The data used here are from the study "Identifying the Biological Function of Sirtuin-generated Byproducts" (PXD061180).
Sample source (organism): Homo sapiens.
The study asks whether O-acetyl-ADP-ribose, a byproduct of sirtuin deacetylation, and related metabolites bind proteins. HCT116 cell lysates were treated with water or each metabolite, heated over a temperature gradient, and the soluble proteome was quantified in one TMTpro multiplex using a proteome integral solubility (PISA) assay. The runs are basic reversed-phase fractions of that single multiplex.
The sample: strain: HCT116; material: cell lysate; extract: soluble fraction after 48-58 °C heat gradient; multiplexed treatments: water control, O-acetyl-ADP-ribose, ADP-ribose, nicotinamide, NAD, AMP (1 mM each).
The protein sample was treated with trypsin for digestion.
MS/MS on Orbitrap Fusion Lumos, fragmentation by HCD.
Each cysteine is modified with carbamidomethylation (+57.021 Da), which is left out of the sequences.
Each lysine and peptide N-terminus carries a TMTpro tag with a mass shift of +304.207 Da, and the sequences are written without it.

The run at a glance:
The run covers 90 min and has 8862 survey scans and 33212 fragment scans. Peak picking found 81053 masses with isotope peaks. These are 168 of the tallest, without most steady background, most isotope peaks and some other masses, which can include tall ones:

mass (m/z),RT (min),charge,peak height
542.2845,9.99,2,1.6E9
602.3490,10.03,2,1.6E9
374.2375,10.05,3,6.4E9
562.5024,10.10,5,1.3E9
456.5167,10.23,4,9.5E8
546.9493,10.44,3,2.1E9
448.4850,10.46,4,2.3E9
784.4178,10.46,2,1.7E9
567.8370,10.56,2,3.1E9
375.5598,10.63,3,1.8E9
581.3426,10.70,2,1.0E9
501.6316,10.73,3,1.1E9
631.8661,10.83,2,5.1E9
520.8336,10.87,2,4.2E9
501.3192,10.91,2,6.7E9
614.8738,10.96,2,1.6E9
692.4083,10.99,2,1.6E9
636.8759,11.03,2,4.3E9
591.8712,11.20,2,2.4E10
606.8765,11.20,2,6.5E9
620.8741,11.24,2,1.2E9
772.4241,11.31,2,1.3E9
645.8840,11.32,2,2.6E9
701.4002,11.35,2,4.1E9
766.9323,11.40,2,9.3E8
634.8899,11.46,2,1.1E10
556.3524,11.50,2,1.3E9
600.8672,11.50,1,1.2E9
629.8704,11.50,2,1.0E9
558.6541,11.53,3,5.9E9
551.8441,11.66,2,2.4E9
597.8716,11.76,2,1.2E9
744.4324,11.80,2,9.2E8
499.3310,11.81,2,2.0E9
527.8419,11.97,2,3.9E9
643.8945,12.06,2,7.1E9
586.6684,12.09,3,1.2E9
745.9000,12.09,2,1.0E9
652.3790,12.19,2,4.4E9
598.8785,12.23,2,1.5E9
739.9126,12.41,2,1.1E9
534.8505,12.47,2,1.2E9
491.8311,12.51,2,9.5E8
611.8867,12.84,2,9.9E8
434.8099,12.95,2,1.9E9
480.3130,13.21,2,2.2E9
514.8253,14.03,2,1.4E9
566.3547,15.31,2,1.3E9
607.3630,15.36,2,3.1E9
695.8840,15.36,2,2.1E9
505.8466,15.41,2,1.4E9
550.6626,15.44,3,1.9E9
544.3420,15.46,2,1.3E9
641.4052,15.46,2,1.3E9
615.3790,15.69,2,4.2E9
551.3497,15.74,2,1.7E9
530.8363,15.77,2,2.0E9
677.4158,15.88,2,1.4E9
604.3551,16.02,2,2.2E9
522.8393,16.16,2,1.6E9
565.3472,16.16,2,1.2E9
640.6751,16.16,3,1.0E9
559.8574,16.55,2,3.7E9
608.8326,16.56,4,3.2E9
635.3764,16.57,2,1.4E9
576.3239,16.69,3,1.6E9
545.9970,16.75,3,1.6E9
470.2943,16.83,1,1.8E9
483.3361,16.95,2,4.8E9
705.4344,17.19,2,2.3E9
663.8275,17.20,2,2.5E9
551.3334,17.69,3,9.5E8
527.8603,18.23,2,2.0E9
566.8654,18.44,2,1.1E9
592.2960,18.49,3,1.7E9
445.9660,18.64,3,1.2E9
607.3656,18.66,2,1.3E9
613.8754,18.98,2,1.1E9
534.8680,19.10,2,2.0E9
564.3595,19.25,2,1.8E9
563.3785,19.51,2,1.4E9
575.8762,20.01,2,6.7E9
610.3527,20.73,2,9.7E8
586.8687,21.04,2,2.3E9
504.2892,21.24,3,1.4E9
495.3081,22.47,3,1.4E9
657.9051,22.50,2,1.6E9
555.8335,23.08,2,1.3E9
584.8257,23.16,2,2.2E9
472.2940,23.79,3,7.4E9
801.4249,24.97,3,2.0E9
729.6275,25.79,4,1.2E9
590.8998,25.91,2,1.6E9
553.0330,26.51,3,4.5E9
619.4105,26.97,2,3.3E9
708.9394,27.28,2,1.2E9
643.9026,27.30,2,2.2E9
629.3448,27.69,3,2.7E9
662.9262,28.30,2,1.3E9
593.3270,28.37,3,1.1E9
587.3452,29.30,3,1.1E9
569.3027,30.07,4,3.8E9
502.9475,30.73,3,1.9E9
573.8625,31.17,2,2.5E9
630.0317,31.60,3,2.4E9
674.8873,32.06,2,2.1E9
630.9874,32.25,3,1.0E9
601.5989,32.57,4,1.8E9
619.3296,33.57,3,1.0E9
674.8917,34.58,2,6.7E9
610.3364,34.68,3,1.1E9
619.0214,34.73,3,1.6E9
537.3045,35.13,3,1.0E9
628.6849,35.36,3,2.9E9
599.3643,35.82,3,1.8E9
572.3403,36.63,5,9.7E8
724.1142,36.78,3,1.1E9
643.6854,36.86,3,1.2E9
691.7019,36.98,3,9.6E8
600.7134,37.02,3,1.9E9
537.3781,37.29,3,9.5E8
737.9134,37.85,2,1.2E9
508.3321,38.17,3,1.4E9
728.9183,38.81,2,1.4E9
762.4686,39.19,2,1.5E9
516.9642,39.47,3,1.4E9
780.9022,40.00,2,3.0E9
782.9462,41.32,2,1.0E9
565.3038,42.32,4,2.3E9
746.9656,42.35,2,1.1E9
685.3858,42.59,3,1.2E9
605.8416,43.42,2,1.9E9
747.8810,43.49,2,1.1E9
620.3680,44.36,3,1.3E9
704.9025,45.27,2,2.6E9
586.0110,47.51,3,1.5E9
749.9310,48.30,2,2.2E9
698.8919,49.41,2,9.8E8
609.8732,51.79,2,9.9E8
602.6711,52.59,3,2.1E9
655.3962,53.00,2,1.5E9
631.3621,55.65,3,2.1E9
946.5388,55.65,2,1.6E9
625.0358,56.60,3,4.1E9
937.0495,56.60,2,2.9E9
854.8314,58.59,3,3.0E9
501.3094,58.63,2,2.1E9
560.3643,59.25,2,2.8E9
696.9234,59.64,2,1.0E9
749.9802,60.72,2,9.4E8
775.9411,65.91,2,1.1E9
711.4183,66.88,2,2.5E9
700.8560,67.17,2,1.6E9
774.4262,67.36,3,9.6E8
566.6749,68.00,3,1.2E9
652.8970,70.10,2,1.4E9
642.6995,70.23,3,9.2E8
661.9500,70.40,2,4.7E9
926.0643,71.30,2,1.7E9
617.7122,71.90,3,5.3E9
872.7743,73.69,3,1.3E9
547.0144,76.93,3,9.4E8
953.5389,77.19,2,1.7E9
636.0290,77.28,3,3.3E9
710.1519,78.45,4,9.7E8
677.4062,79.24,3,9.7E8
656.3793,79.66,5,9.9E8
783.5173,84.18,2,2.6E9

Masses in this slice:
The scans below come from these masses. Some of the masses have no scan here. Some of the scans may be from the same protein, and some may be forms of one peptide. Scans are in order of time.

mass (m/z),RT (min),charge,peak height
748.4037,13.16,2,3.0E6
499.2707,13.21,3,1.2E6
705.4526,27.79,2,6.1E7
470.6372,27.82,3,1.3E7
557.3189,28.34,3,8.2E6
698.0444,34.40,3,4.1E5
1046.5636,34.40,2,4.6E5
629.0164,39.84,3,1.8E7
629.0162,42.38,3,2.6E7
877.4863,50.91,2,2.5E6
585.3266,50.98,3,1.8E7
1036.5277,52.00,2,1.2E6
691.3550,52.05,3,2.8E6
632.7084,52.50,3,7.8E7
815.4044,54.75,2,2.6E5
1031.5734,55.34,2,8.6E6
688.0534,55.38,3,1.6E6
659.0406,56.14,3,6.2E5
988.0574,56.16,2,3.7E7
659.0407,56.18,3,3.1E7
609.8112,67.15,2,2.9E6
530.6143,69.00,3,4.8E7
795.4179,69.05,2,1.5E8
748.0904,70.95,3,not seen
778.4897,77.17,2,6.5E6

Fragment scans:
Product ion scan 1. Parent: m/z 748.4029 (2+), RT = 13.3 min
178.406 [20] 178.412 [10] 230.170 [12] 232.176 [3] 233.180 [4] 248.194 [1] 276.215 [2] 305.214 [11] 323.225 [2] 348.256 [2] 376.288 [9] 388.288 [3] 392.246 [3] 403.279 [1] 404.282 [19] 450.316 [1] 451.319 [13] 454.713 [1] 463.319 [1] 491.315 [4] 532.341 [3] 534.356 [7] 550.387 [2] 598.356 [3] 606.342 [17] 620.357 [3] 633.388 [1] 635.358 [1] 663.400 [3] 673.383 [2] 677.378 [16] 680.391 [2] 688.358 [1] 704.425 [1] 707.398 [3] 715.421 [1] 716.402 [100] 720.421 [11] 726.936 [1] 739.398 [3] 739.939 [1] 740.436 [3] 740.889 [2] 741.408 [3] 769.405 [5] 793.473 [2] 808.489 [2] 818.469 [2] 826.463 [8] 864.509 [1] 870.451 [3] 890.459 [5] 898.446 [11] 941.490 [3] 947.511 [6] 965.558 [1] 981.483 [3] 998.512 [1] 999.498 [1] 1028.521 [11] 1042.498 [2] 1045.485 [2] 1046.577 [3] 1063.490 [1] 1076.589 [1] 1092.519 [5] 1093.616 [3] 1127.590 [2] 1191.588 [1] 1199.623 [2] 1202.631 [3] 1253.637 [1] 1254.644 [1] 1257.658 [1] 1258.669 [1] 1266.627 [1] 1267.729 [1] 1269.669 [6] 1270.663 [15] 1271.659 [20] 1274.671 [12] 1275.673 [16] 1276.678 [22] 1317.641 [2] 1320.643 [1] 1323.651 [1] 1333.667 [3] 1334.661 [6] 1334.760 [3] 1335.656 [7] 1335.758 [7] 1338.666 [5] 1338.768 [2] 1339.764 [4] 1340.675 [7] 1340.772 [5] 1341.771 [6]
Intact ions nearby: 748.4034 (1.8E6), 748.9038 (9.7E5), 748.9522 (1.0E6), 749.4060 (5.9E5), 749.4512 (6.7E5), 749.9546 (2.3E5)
Possible identities:
1. VSDYEM[+15.9949]K, confident
Source protein: Proliferating cell nuclear antigen (PCNA, P12004)
Matched peaks: 305.214: cleaved tag, 376.288: a1, 404.282: b1, 451.319: y1, 463.319: a2, 491.315: b2, 534.356: y2-CH4SO, 598.356: y2, 606.342: b3, 663.400: y3-CH4SO, 716.402: precursor-CH4SO++, 739.398: precursor-H2O++, 741.408: a4, 769.405: b4, 826.463: y4-CH4SO, 870.451: a5, 890.459: y4, 898.446: b5, 941.490: y5-CH4SO, 981.483: b6-CH4SO, 1028.521: y6-CH4SO, 1045.485: b6, 1092.519: y6
Looks chimeric with: VQTANEVK (2+, m/z 748.95): 532.341: b2, 550.387: y2, 633.388: b3, 704.425: b4, 793.473: y4, 818.469: b5, 864.509: y5, 947.511: b6, 965.558: y6, 1046.577: b7, 1093.616: y7

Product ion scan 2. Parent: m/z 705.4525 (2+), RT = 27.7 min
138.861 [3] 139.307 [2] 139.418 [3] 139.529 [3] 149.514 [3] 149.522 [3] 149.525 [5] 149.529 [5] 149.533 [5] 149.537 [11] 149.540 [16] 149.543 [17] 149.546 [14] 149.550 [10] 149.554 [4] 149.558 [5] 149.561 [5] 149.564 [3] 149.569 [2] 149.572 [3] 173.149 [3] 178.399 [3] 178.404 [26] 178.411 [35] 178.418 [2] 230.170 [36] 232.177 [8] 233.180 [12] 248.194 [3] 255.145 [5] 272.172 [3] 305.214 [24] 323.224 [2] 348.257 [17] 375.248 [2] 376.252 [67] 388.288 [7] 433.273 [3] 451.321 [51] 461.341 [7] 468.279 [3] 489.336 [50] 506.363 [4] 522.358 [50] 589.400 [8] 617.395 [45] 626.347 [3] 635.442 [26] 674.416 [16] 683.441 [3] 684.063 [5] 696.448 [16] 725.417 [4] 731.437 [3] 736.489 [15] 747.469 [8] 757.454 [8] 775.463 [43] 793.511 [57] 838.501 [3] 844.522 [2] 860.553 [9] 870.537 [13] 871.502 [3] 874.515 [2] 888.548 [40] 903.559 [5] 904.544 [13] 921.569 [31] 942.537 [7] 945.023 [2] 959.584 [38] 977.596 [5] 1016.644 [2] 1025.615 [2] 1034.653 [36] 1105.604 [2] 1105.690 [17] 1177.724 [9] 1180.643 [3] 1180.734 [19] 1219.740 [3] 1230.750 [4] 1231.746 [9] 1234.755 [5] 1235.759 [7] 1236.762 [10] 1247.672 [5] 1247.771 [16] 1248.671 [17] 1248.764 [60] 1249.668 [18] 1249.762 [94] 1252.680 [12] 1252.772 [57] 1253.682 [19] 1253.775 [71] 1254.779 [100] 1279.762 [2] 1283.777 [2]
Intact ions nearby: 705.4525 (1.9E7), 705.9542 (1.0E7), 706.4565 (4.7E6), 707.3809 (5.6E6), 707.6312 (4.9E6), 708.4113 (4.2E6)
Possible identities:
1. ALQGTIAK, confident
Source protein: Mitochondrial intermediate peptidase (MIPEP, Q99797)
Matched peaks: 305.214: cleaved tag, 348.257: a1, 376.252: b1, 451.321: y1, 461.341: a2, 489.336: b2, 522.358: y2, 589.400: a3, 617.395: b3, 635.442: y3, 674.416: b4, 696.448: precursor-H2O++, 736.489: y4, 747.469: a5, 757.454: b5-H2O, 775.463: b5, 793.511: y5, 860.553: a6, 870.537: b6-H2O, 888.548: b6, 903.559: y6-H2O, 904.544: y6-NH3, 921.569: y6, 959.584: b7, 1016.644: y7-H2O, 1034.653: y7

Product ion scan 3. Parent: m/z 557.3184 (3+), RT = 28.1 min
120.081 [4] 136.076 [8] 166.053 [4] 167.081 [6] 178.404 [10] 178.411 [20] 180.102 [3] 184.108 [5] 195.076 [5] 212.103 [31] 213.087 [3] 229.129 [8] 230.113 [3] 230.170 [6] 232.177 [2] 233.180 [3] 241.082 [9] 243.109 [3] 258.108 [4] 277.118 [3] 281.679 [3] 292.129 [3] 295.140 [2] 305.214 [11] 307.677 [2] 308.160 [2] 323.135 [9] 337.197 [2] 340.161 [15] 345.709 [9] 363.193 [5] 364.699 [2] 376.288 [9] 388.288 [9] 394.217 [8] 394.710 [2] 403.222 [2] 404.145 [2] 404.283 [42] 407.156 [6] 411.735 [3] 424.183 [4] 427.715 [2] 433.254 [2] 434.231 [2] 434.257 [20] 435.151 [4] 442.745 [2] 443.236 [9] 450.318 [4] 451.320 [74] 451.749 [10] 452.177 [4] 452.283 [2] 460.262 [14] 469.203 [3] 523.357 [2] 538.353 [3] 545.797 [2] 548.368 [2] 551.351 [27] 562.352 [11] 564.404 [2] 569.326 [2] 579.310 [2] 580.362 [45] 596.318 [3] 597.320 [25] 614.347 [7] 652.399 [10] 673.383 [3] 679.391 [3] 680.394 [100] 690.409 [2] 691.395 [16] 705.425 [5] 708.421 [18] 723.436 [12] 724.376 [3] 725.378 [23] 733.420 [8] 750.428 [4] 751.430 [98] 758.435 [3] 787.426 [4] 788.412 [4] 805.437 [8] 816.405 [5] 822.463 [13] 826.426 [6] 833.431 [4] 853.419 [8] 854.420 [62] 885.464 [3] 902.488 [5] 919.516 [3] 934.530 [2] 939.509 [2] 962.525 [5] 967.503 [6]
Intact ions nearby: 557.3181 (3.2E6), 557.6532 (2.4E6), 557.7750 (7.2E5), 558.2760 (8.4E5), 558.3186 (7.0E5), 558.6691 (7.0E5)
Possible identities:
1. VFEAPNQEK, confident
Source protein: Proliferating cell nuclear antigen (PCNA, P12004)
Matched peaks: 120.081: immonium F, 184.108: internal-PN-CO, 212.103: internal-PN, 230.113: internal-QE-CO, 243.109: internal-NQ, 258.108: internal-QE, 277.118: internal-FE, 281.679: y2-H2O++, 305.214: cleaved tag, 340.161: internal-PNQ, 345.709: y3-H2O++, 376.288: a1, 403.222: y4-NH3++, 404.283: b1, 411.735: y4++, 451.320: y1, 451.749: y5-NH3++, 460.262: y5++, 469.203: internal-PNQE, 523.357: a2, 551.351: b2, 562.352: y2-H2O, 580.362: y2, 652.399: a3, 680.394: b3, 690.409: y3-H2O, 691.395: y3-NH3, 708.421: y3, 723.436: a4, 733.420: b4-H2O, 751.430: b4, 805.437: y4-NH3, 822.463: y4, 902.488: y5-NH3, 919.516: y5, 934.530: a6, 962.525: b6

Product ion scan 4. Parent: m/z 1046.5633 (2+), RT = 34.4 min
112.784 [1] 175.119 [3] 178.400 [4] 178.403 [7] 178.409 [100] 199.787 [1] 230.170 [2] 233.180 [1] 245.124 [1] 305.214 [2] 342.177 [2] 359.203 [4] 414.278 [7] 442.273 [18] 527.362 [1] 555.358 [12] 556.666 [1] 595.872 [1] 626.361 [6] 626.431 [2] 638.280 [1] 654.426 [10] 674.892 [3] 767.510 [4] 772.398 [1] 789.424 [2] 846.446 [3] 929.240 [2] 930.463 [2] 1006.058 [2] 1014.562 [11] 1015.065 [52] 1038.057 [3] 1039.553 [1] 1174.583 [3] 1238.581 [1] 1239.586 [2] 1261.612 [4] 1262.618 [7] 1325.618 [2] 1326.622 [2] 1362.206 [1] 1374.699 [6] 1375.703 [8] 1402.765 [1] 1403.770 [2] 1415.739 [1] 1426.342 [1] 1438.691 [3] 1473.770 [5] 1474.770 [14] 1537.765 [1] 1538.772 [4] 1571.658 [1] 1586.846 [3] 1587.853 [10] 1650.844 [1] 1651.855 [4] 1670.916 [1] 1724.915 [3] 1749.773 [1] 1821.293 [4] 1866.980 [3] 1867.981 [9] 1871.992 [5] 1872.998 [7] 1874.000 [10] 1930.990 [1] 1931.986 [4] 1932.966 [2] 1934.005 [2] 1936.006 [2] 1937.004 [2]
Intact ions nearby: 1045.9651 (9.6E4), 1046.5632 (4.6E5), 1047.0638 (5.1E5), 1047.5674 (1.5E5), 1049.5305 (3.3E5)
Possible identities:
1. HIVLSGGSTM[+15.9949]YPGLPSR, confident
Source protein: Actin-related protein 2 (ACTR2, P61160)
Matched peaks: 175.119: y1, 245.124: y2-NH3, 305.214: cleaved tag, 342.177: y3-NH3, 359.203: y3, 414.278: a1, 442.273: b1, 527.362: a2, 555.358: b2, 626.361: y6, 626.431: a3, 654.426: b3, 767.510: b4, 772.398: y7-NH3, 789.424: y7, 1014.562: precursor-CH4SO++, 1038.057: precursor-NH3++, 1174.583: y12-CH4SO, 1238.581: y12, 1261.612: y13-CH4SO, 1325.618: y13, 1326.622: y13 13C, 1374.699: y14-CH4SO, 1375.703: y14-CH4SO 13C, 1402.765: b11-CH4SO, 1403.770: b11-CH4SO 13C, 1438.691: y14, 1473.770: y15-CH4SO, 1537.765: y15, 1586.846: y16-CH4SO, 1650.844: y16

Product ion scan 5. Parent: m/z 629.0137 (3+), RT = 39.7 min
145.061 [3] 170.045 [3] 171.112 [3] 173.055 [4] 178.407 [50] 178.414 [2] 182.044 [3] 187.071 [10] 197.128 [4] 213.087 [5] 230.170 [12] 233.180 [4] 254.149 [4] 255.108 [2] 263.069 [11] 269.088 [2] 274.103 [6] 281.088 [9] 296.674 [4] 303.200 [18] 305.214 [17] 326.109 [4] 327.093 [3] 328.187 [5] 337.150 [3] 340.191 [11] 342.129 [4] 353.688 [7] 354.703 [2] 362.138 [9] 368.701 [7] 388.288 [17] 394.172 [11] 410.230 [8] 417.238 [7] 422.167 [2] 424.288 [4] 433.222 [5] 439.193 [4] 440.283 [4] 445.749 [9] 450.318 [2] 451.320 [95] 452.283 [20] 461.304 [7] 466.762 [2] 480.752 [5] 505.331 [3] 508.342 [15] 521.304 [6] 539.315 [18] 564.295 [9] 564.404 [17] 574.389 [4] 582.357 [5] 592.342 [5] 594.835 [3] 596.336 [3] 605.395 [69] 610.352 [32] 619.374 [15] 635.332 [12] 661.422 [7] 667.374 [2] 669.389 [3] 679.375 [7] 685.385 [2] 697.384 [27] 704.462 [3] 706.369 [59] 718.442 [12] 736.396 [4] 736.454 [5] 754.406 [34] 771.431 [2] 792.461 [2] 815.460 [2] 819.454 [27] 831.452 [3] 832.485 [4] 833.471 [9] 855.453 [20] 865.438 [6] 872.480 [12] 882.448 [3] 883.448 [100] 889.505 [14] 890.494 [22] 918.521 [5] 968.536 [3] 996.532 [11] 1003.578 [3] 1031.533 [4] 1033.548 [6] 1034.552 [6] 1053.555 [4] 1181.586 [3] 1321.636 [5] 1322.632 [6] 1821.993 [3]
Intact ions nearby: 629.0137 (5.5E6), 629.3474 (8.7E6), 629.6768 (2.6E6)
Possible identities:
1. FSASGELGNGN[-17.0265]IK, leaning
Source protein: Proliferating cell nuclear antigen (PCNA, P12004), if the peptide is right
Matched peaks: 145.061: internal-SG, 171.112: internal-LG, 187.071: internal-GE, 269.088: internal-NGN[-17.0265], 274.103: internal-SGE, 305.214: cleaved tag, 326.109: internal-GNGN[-17.0265], 424.288: a1, 451.320: y1, 452.283: b1, 521.304: b2-H2O, 539.315: b2, 564.404: y2, 582.357: a3, 592.342: b3-H2O, 594.835: y9++, 610.352: b3, 661.422: y3, 669.389: a4, 679.375: b4-H2O, 697.384: b4, 718.442: y4, 736.396: b5-H2O, 754.406: b5, 815.460: y5-NH3, 832.485: y5, 855.453: a6, 865.438: b6-H2O, 872.480: y6-NH3, 883.448: b6, 889.505: y6, 968.536: a7, 996.532: b7, 1053.555: b8, 1321.636: b11, 1322.632: b11 13C

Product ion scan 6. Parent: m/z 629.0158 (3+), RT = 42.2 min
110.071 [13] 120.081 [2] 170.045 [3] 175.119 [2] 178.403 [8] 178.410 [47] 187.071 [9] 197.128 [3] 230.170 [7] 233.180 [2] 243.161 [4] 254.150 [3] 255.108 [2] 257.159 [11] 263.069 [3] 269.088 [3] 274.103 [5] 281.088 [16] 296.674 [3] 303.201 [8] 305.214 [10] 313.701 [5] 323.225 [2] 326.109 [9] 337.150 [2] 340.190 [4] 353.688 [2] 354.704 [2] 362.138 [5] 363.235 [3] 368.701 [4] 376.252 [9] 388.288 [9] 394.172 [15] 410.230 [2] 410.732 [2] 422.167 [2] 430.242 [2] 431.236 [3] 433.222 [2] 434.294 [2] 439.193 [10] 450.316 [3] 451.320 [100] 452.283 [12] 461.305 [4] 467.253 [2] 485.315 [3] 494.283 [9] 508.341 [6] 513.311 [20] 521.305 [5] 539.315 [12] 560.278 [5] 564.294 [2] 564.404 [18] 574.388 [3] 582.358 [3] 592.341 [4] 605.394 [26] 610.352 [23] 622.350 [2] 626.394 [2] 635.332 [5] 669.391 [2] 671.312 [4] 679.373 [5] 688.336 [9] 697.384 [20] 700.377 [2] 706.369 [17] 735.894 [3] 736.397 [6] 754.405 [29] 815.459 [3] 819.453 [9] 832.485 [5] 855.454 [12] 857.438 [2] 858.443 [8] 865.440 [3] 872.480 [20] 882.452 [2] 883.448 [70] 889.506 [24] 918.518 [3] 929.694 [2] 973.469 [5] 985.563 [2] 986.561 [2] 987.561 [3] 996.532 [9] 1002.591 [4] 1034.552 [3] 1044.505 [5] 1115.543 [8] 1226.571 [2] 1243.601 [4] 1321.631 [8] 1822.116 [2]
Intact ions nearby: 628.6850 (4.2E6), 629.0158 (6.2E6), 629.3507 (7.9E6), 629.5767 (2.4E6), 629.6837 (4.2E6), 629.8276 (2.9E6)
Possible identities:
1. FSASGELGN[-17.0265]GNIK, doubtful
2. FSASGELGNGN[-17.0265]IK, doubtful
Source protein: Proliferating cell nuclear antigen (PCNA, P12004), if the peptide is right
Matched peaks (first sequence): 120.081: immonium F, 187.071: internal-GE, 269.088: internal-N[-17.0265]GN, 274.103: internal-SGE, 305.214: cleaved tag, 326.109: internal-GN[-17.0265]GN, 434.294: y1-NH3, 451.320: y1, 452.283: b1, 521.305: b2-H2O, 539.315: b2, 564.404: y2, 582.358: a3, 592.341: b3-H2O, 610.352: b3, 669.391: a4, 679.373: b4-H2O, 697.384: b4, 736.397: b5-H2O, 754.405: b5, 815.459: y5-NH3, 832.485: y5, 855.454: a6, 865.440: b6-H2O, 872.480: y6-NH3, 883.448: b6, 889.506: y6, 985.563: y7-NH3, 986.561: y7-NH3 13C, 996.532: b7, 1002.591: y7, 1321.631: b11

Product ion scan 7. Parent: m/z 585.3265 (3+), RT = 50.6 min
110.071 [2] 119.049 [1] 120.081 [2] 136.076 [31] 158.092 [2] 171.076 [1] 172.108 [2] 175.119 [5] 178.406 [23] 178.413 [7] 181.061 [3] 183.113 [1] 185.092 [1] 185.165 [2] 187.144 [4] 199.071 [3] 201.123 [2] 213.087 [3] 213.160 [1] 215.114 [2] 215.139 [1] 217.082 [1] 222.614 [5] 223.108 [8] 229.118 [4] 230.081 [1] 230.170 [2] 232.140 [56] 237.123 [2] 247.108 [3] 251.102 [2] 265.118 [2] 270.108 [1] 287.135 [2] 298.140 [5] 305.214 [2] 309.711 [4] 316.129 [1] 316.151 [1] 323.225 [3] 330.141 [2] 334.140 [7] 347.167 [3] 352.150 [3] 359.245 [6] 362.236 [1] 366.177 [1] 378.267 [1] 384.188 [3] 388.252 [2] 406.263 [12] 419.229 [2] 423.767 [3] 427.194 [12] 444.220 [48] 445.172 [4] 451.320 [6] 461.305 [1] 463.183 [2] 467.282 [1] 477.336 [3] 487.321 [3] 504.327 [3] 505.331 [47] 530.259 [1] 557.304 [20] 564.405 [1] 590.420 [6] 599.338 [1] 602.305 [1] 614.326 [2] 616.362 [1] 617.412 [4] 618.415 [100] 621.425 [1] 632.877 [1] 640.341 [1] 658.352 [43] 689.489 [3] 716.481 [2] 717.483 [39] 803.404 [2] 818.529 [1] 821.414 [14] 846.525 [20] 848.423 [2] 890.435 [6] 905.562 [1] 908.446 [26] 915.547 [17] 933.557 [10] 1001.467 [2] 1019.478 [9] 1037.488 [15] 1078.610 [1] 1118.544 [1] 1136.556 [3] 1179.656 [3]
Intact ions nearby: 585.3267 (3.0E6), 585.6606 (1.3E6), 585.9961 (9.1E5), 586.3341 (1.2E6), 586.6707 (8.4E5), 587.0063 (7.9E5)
Possible identities:
1. TVLVESYTLPDGR, confident
Source protein: Actin-related protein 2 (ACTR2, P61160)
Matched peaks: 136.076: immonium Y, 158.092: y1-NH3, 175.119: y1, 185.092: internal-PD-CO, 185.165: internal-VL-CO, 187.144: internal-TL-CO, 199.071: internal-ES-H2O, 201.123: internal-VE-CO, 213.087: internal-PD, 213.160: internal-VL, 215.114: y2-NH3, 215.139: internal-TL, 217.082: internal-ES, 222.614: y4++, 223.108: internal-SY-CO, 229.118: internal-VE, 232.140: y2, 237.123: internal-YT-CO, 247.108: internal-YT-H2O, 251.102: internal-SY, 265.118: internal-YT, 270.108: internal-PDG, 298.140: internal-VES-H2O, 305.214: cleaved tag, 316.151: internal-VES, 330.141: y3-NH3, 334.140: internal-SYT-H2O, 347.167: y3, 352.150: internal-SYT, 378.267: a1, 406.263: b1, 427.194: y4-NH3, 444.220: y4, 477.336: a2, 487.321: b2-H2O, 505.331: b2, 557.304: y5, 590.420: a3, 618.415: b3, 640.341: y6-H2O, 658.352: y6, 689.489: a4, 717.483: b4, 803.404: y7-H2O, 818.529: a5, 821.414: y7, 846.525: b5, 890.435: y8-H2O, 905.562: a6, 908.446: y8, 915.547: b6-H2O, 933.557: b6, 1019.478: y9-H2O, 1037.488: y9, 1078.610: b7-H2O, 1118.544: y10-H2O, 1136.556: y10, 1179.656: b8-H2O

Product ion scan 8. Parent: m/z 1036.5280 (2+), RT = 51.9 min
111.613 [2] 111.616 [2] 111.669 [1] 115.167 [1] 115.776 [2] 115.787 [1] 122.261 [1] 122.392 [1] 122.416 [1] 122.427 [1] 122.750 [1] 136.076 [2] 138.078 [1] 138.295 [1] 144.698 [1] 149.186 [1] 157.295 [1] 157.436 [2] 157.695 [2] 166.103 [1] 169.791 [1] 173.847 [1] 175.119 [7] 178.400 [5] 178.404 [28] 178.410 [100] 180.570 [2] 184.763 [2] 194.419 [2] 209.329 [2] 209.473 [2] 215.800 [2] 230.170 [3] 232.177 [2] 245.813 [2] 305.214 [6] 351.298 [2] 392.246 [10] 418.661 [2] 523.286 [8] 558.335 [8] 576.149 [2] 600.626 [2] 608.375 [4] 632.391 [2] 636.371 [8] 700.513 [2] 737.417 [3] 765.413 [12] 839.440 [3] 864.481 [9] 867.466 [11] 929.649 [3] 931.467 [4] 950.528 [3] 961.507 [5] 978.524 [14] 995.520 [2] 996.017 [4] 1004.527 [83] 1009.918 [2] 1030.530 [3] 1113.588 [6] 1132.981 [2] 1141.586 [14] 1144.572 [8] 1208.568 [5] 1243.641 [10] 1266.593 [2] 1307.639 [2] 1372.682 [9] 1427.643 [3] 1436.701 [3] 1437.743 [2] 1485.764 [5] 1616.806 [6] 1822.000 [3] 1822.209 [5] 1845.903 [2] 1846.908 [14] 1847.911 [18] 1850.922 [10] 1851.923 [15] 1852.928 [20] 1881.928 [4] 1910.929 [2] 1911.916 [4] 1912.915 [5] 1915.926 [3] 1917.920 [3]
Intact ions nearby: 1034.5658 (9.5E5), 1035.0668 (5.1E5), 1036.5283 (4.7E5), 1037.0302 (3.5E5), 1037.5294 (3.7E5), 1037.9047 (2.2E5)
Possible identities:
1. SMLEVNYPM[+15.9949]ENGIVR, confident
Source protein: Actin-related protein 2 (ACTR2, P61160)
Matched peaks: 136.076: immonium Y, 175.119: y1, 305.214: cleaved tag, 392.246: b1, 523.286: b2, 558.335: y5, 608.375: a3, 636.371: b3, 737.417: a4, 765.413: b4, 864.481: b5, 867.466: y8-CH4SO, 931.467: y8, 950.528: a6, 978.524: b6, 1004.527: precursor-CH4SO++, 1030.530: y9-CH4SO, 1113.588: a7, 1141.586: b7, 1144.572: y10-CH4SO, 1208.568: y10, 1243.641: y11-CH4SO, 1307.639: y11, 1372.682: y12-CH4SO, 1485.764: y13-CH4SO, 1616.806: y14-CH4SO

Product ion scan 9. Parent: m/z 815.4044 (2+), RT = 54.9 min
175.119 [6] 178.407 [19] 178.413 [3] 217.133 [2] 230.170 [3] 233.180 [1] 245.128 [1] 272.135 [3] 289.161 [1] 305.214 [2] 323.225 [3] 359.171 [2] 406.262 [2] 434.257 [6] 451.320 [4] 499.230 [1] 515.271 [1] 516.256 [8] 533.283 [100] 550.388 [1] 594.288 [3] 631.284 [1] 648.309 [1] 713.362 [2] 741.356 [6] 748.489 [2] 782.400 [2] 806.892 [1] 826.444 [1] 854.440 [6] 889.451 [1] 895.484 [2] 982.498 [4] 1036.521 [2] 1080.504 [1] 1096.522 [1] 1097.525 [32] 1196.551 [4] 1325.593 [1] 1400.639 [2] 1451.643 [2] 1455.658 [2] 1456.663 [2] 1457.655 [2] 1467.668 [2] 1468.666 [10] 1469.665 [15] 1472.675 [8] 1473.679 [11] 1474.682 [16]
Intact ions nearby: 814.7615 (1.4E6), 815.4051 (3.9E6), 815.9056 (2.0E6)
Possible identities:
1. ECFLQDPFNR, confident
Source protein: Mitochondrial intermediate peptidase (MIPEP, Q99797)
Matched peaks: 175.119: y1, 217.133: internal-PF-CO, 245.128: internal-PF, 272.135: y2-NH3, 289.161: y2, 305.214: cleaved tag, 359.171: internal-PFN, 406.262: a1, 434.257: b1, 515.271: y4-H2O, 516.256: y4-NH3, 533.283: y4, 594.288: b2, 631.284: y5-NH3, 648.309: y5, 713.362: a3, 741.356: b3, 806.892: precursor-NH3++, 826.444: a4, 854.440: b4, 889.451: y7, 982.498: b5, 1036.521: y8, 1080.504: b6-NH3, 1097.525: b6, 1196.551: y9

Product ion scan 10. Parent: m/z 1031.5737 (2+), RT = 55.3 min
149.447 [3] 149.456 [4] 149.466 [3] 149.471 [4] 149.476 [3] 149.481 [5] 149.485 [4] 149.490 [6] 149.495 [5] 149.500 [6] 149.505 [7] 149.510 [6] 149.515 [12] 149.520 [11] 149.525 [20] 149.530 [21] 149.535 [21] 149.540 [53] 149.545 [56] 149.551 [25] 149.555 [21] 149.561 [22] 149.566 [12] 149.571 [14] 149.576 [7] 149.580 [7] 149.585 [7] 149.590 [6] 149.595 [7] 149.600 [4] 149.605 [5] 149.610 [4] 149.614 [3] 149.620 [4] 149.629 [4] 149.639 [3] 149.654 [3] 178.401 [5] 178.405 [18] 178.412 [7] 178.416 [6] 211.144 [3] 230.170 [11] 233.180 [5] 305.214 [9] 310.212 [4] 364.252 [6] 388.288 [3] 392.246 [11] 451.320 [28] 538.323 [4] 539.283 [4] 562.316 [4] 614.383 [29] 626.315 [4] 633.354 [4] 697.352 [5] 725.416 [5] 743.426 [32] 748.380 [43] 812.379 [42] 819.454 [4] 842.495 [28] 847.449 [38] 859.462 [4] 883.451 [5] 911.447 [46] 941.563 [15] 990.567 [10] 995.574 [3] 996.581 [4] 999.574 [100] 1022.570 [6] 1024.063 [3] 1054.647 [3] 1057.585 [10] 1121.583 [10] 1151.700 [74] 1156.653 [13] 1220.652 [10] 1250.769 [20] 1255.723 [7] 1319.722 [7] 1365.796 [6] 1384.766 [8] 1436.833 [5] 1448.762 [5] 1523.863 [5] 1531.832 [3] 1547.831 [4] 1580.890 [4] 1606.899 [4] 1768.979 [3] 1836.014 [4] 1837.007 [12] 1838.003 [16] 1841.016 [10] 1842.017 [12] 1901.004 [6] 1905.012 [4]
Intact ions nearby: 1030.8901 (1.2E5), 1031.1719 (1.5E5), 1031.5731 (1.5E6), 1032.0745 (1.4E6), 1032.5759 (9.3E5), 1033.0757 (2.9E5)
Possible identities:
1. SM[+15.9949]SADVPLVVEYK, confident
Source protein: Proliferating cell nuclear antigen (PCNA, P12004)
Matched peaks: 305.214: cleaved tag, 310.212: internal-VPL, 364.252: a1, 392.246: b1, 451.320: y1, 538.323: internal-PLVVE, 539.283: b2, 562.316: b3-CH4SO, 614.383: y2, 626.315: b3, 633.354: b4-CH4SO, 697.352: b4, 725.416: y3-H2O, 743.426: y3, 748.380: b5-CH4SO, 812.379: b5, 842.495: y4, 847.449: b6-CH4SO, 883.451: a6, 911.447: b6, 941.563: y5, 999.574: precursor-CH4SO++, 1022.570: precursor-H2O++, 1054.647: y6, 1057.585: b8-CH4SO, 1121.583: b8, 1151.700: y7, 1156.653: b9-CH4SO, 1220.652: b9, 1250.769: y8, 1255.723: b10-CH4SO, 1319.722: b10, 1365.796: y9, 1384.766: b11-CH4SO, 1436.833: y10, 1448.762: b11, 1523.863: y11, 1547.831: b12-CH4SO, 1606.899: y12-CH4SO

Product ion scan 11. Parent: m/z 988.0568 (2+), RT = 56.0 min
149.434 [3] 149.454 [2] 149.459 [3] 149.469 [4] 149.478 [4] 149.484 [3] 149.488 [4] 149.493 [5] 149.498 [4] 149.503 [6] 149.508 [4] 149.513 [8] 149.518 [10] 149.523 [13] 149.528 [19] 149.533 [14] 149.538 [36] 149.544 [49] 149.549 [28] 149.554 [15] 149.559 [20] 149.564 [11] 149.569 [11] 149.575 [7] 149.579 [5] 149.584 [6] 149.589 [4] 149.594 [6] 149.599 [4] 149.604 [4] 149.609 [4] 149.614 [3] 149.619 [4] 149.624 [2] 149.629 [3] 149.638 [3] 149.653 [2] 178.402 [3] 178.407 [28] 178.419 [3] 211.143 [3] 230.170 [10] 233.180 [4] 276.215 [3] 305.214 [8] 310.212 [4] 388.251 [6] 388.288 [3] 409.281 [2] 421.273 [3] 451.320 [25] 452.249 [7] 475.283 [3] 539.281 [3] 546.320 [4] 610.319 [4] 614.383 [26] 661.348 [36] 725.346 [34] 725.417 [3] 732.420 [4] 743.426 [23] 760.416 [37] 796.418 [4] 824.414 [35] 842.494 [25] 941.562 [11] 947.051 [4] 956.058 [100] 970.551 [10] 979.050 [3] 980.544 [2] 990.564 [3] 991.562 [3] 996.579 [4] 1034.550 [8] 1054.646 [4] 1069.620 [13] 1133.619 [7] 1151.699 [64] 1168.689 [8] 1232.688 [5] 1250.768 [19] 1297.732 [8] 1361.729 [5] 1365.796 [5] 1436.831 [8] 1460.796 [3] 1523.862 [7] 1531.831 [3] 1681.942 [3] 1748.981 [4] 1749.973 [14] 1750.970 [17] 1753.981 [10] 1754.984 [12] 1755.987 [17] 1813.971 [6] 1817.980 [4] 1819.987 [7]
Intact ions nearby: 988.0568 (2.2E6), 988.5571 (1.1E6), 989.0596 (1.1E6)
Relative to scan 10, this peptide measures about 87.03 Da lighter. The peaks in common include that scan's y4, y5, y6, y7, y8, y9, y10 and y11. Shifted by that mass: scan 10's b2 to 452.249 (b1 here), b3 to 539.281 (b2 here), b4 to 610.319 (b3 here), b5 to 725.346 (b4 here), b6 to 824.414 (b5 here).
Possible identities:
1. M[+15.9949]SADVPLVVEYK, confident
Source protein: Proliferating cell nuclear antigen (PCNA, P12004)
Matched peaks: 305.214: cleaved tag, 310.212: internal-VPL, 409.281: internal-VPLV, 451.320: y1, 452.249: b1, 475.283: b2-CH4SO, 539.281: b2, 546.320: b3-CH4SO, 610.319: b3, 614.383: y2, 661.348: b4-CH4SO, 725.346: b4, 725.417: y3-H2O, 743.426: y3, 760.416: b5-CH4SO, 796.418: a5, 824.414: b5, 842.494: y4, 941.562: y5, 956.058: precursor-CH4SO++, 970.551: b7-CH4SO, 979.050: precursor-H2O++, 1034.550: b7, 1054.646: y6, 1069.620: b8-CH4SO, 1133.619: b8, 1151.699: y7, 1168.689: b9-CH4SO, 1232.688: b9, 1250.768: y8, 1297.732: b10-CH4SO, 1361.729: b10, 1365.796: y9, 1436.831: y10, 1460.796: b11-CH4SO, 1523.862: y11

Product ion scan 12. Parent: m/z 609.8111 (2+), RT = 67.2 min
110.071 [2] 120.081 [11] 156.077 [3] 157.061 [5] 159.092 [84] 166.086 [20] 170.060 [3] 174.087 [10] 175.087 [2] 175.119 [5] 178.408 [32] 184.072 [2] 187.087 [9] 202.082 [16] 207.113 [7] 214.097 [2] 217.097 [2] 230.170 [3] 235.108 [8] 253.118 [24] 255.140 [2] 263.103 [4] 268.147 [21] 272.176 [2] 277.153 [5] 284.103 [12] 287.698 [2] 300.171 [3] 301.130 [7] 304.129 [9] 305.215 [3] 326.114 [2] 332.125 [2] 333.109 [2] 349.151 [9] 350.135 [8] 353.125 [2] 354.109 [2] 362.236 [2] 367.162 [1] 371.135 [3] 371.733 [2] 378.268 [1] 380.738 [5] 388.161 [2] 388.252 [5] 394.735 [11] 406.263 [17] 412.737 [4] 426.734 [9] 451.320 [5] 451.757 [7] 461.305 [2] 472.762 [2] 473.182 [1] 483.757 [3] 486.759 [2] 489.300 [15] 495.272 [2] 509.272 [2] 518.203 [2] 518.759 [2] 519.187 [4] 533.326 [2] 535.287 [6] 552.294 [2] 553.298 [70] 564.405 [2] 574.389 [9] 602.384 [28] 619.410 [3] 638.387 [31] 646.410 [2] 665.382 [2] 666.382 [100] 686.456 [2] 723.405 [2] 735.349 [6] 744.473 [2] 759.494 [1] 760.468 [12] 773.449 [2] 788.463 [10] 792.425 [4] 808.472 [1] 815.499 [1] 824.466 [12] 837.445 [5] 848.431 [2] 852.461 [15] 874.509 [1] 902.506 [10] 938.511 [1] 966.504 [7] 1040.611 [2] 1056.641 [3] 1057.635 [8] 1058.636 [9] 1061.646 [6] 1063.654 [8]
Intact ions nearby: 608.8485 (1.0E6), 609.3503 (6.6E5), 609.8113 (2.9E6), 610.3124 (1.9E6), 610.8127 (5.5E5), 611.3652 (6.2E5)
Possible identities:
1. TM[+15.9949]LWNSF, confident
Source protein: HAUS augmin-like complex subunit 6 (HAUS6, Q7Z4H7)
Matched peaks: 120.081: immonium F, 159.092: immonium W, 166.086: y1, 174.087: internal-NS-CO, 184.072: internal-NS-H2O, 202.082: internal-NS, 235.108: y2-H2O, 253.118: y2, 272.176: internal-LW-CO, 300.171: internal-LW, 301.130: internal-WN, 305.215: cleaved tag, 349.151: y3-H2O, 350.135: y3-NH3, 367.162: y3, 378.268: a1, 388.161: internal-WNS, 406.263: b1, 489.300: b2-CH4SO, 535.287: b2-H2O, 553.298: b2, 602.384: b3-CH4SO, 638.387: a3, 666.382: b3, 788.463: b4-CH4SO, 824.466: a4, 852.461: b4, 902.506: b5-CH4SO, 938.511: a5, 966.504: b5

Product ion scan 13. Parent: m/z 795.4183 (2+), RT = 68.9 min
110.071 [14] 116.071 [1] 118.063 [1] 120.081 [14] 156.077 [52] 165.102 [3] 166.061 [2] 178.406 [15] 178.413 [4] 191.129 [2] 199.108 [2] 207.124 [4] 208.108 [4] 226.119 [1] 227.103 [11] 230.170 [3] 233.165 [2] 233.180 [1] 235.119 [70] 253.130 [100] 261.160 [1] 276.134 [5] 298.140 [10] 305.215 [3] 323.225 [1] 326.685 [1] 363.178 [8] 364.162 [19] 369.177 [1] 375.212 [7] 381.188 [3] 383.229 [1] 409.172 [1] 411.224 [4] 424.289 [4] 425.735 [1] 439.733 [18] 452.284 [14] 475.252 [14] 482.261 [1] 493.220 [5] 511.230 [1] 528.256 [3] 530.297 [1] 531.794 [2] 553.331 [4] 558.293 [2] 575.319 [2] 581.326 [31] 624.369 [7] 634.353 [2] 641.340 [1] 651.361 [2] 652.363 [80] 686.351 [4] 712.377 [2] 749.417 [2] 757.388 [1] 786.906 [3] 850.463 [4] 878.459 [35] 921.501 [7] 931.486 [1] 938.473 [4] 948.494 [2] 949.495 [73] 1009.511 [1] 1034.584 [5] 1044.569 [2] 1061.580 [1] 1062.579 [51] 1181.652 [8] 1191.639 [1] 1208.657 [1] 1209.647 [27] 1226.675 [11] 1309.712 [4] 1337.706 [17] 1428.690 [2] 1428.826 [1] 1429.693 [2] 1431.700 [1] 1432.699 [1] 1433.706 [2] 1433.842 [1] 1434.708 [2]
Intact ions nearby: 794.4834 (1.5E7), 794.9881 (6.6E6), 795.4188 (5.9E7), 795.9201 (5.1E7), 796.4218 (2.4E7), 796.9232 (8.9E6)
Possible identities:
1. FEAPEALFQPH, confident
Source protein: Actin-related protein 2 (ACTR2, P61160)
Matched peaks: 110.071: immonium H, 120.081: immonium F, 156.077: y1, 199.108: internal-PE-CO, 226.119: internal-QP, 227.103: internal-PE, 233.165: internal-LF-CO, 235.119: y2-H2O, 253.130: y2, 261.160: internal-LF, 276.134: internal-FQ, 298.140: internal-EAP, 305.215: cleaved tag, 363.178: y3-H2O, 364.162: y3-NH3, 369.177: internal-APEA, 381.188: y3, 411.224: internal-PEAL, 424.289: a1, 452.284: b1, 511.230: y4-NH3, 528.256: y4, 553.331: a2, 558.293: internal-PEALF, 581.326: b2, 624.369: a3, 634.353: b3-H2O, 641.340: y5, 652.363: b3, 686.351: internal-PEALFQ, 712.377: y6, 749.417: b4, 786.906: precursor-NH3++, 850.463: a5, 878.459: b5, 921.501: a6, 931.486: b6-H2O, 938.473: y8, 949.495: b6, 1009.511: y9, 1034.584: a7, 1044.569: b7-H2O, 1062.579: b7, 1181.652: a8, 1191.639: b8-H2O, 1209.647: b8, 1309.712: a9, 1337.706: b9

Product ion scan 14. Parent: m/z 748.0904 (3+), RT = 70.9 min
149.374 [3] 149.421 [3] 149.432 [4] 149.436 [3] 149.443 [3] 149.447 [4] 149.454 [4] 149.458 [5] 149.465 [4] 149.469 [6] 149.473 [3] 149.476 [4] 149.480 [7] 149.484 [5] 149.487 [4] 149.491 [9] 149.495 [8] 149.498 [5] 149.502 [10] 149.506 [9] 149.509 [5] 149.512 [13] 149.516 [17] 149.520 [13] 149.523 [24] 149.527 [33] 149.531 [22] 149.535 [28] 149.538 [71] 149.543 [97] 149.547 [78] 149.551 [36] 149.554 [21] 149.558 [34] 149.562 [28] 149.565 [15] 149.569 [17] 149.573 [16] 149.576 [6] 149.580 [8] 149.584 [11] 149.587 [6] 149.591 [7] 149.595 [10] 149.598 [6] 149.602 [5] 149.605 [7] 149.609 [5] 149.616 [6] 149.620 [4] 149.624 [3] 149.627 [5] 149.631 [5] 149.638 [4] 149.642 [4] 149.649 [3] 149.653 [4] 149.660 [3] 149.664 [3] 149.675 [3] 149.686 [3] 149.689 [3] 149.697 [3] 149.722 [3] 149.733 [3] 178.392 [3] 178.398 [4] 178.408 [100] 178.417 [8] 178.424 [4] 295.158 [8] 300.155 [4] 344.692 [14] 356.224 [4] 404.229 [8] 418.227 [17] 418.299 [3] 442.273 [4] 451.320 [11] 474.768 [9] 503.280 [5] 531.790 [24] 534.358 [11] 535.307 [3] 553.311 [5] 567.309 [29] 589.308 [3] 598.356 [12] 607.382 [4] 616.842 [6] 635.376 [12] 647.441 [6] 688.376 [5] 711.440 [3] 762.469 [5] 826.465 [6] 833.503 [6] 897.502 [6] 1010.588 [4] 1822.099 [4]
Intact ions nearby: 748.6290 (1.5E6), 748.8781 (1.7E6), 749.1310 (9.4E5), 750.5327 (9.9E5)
Possible identities:
1. HM[+15.9949]VFLGGAVLADIM[+15.9949]K, fairly confident
Source protein: Actin-related protein 2 (ACTR2, P61160)
Matched peaks: 295.158: b2++, 344.692: b3++, 356.224: y3++, 418.227: b4++, 442.273: b1, 451.320: y1, 474.768: b5++, 503.280: b6++, 531.790: b7++, 534.358: y2-CH4SO, 567.309: b8++, 589.308: b2, 598.356: y2, 616.842: b9++, 647.441: y3-CH4SO, 688.376: b3, 711.440: y3, 762.469: y4-CH4SO, 826.465: y4, 833.503: y5-CH4SO, 897.502: y5, 1010.588: y6

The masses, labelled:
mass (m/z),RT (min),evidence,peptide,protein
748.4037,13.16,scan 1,VSDYEM[+15.9949]K,PCNA
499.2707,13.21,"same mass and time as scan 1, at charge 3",VSDYEM[+15.9949]K,PCNA
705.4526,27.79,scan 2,ALQGTIAK,MIPEP
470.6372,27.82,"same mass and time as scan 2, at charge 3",ALQGTIAK,MIPEP
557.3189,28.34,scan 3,VFEAPNQEK,PCNA
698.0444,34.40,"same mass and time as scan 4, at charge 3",HIVLSGGSTM[+15.9949]YPGLPSR,ACTR2
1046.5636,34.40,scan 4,HIVLSGGSTM[+15.9949]YPGLPSR,ACTR2
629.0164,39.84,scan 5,FSASGELGNGN[-17.0265]IK (uncertain),"PCNA, if the peptide is right"
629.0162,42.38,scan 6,FSASGELGN[-17.0265]GNIK (only a guess),"PCNA, if the peptide is right"
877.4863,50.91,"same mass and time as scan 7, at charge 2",TVLVESYTLPDGR,ACTR2
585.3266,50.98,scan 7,TVLVESYTLPDGR,ACTR2
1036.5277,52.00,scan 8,SMLEVNYPM[+15.9949]ENGIVR,ACTR2
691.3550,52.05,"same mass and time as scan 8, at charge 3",SMLEVNYPM[+15.9949]ENGIVR,ACTR2
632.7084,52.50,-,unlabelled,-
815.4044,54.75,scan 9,ECFLQDPFNR,MIPEP
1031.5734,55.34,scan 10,SM[+15.9949]SADVPLVVEYK,PCNA
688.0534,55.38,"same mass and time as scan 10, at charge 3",SM[+15.9949]SADVPLVVEYK,PCNA
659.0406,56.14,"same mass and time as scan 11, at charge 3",M[+15.9949]SADVPLVVEYK,PCNA
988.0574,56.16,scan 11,M[+15.9949]SADVPLVVEYK,PCNA
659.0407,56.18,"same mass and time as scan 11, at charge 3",M[+15.9949]SADVPLVVEYK,PCNA
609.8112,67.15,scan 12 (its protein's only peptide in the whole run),TM[+15.9949]LWNSF,HAUS6 (rests on one peptide)
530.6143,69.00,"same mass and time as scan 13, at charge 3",FEAPEALFQPH,ACTR2
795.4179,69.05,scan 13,FEAPEALFQPH,ACTR2
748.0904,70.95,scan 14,HM[+15.9949]VFLGGAVLADIM[+15.9949]K,ACTR2
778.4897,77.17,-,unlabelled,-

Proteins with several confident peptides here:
- Scans 1, 3, 10 and 11: 4 peptides of Proliferating cell nuclear antigen (PCNA, P12004). These scans cover residues 102-117 and 228-240 of its 261 residues. Scans 5 and 6 may belong here too.
- Scans 2 and 9: 2 peptides of Mitochondrial intermediate peptidase (MIPEP, Q99797). These scans cover residues 305-312 and 648-657 of its 713 residues.
- Scans 4, 7, 8, 13 and 14: 5 peptides of Actin-related protein 2 (ACTR2, P61160). These scans cover residues 66-80, 238-250, 259-269, 300-316 and 352-366 of its 394 residues.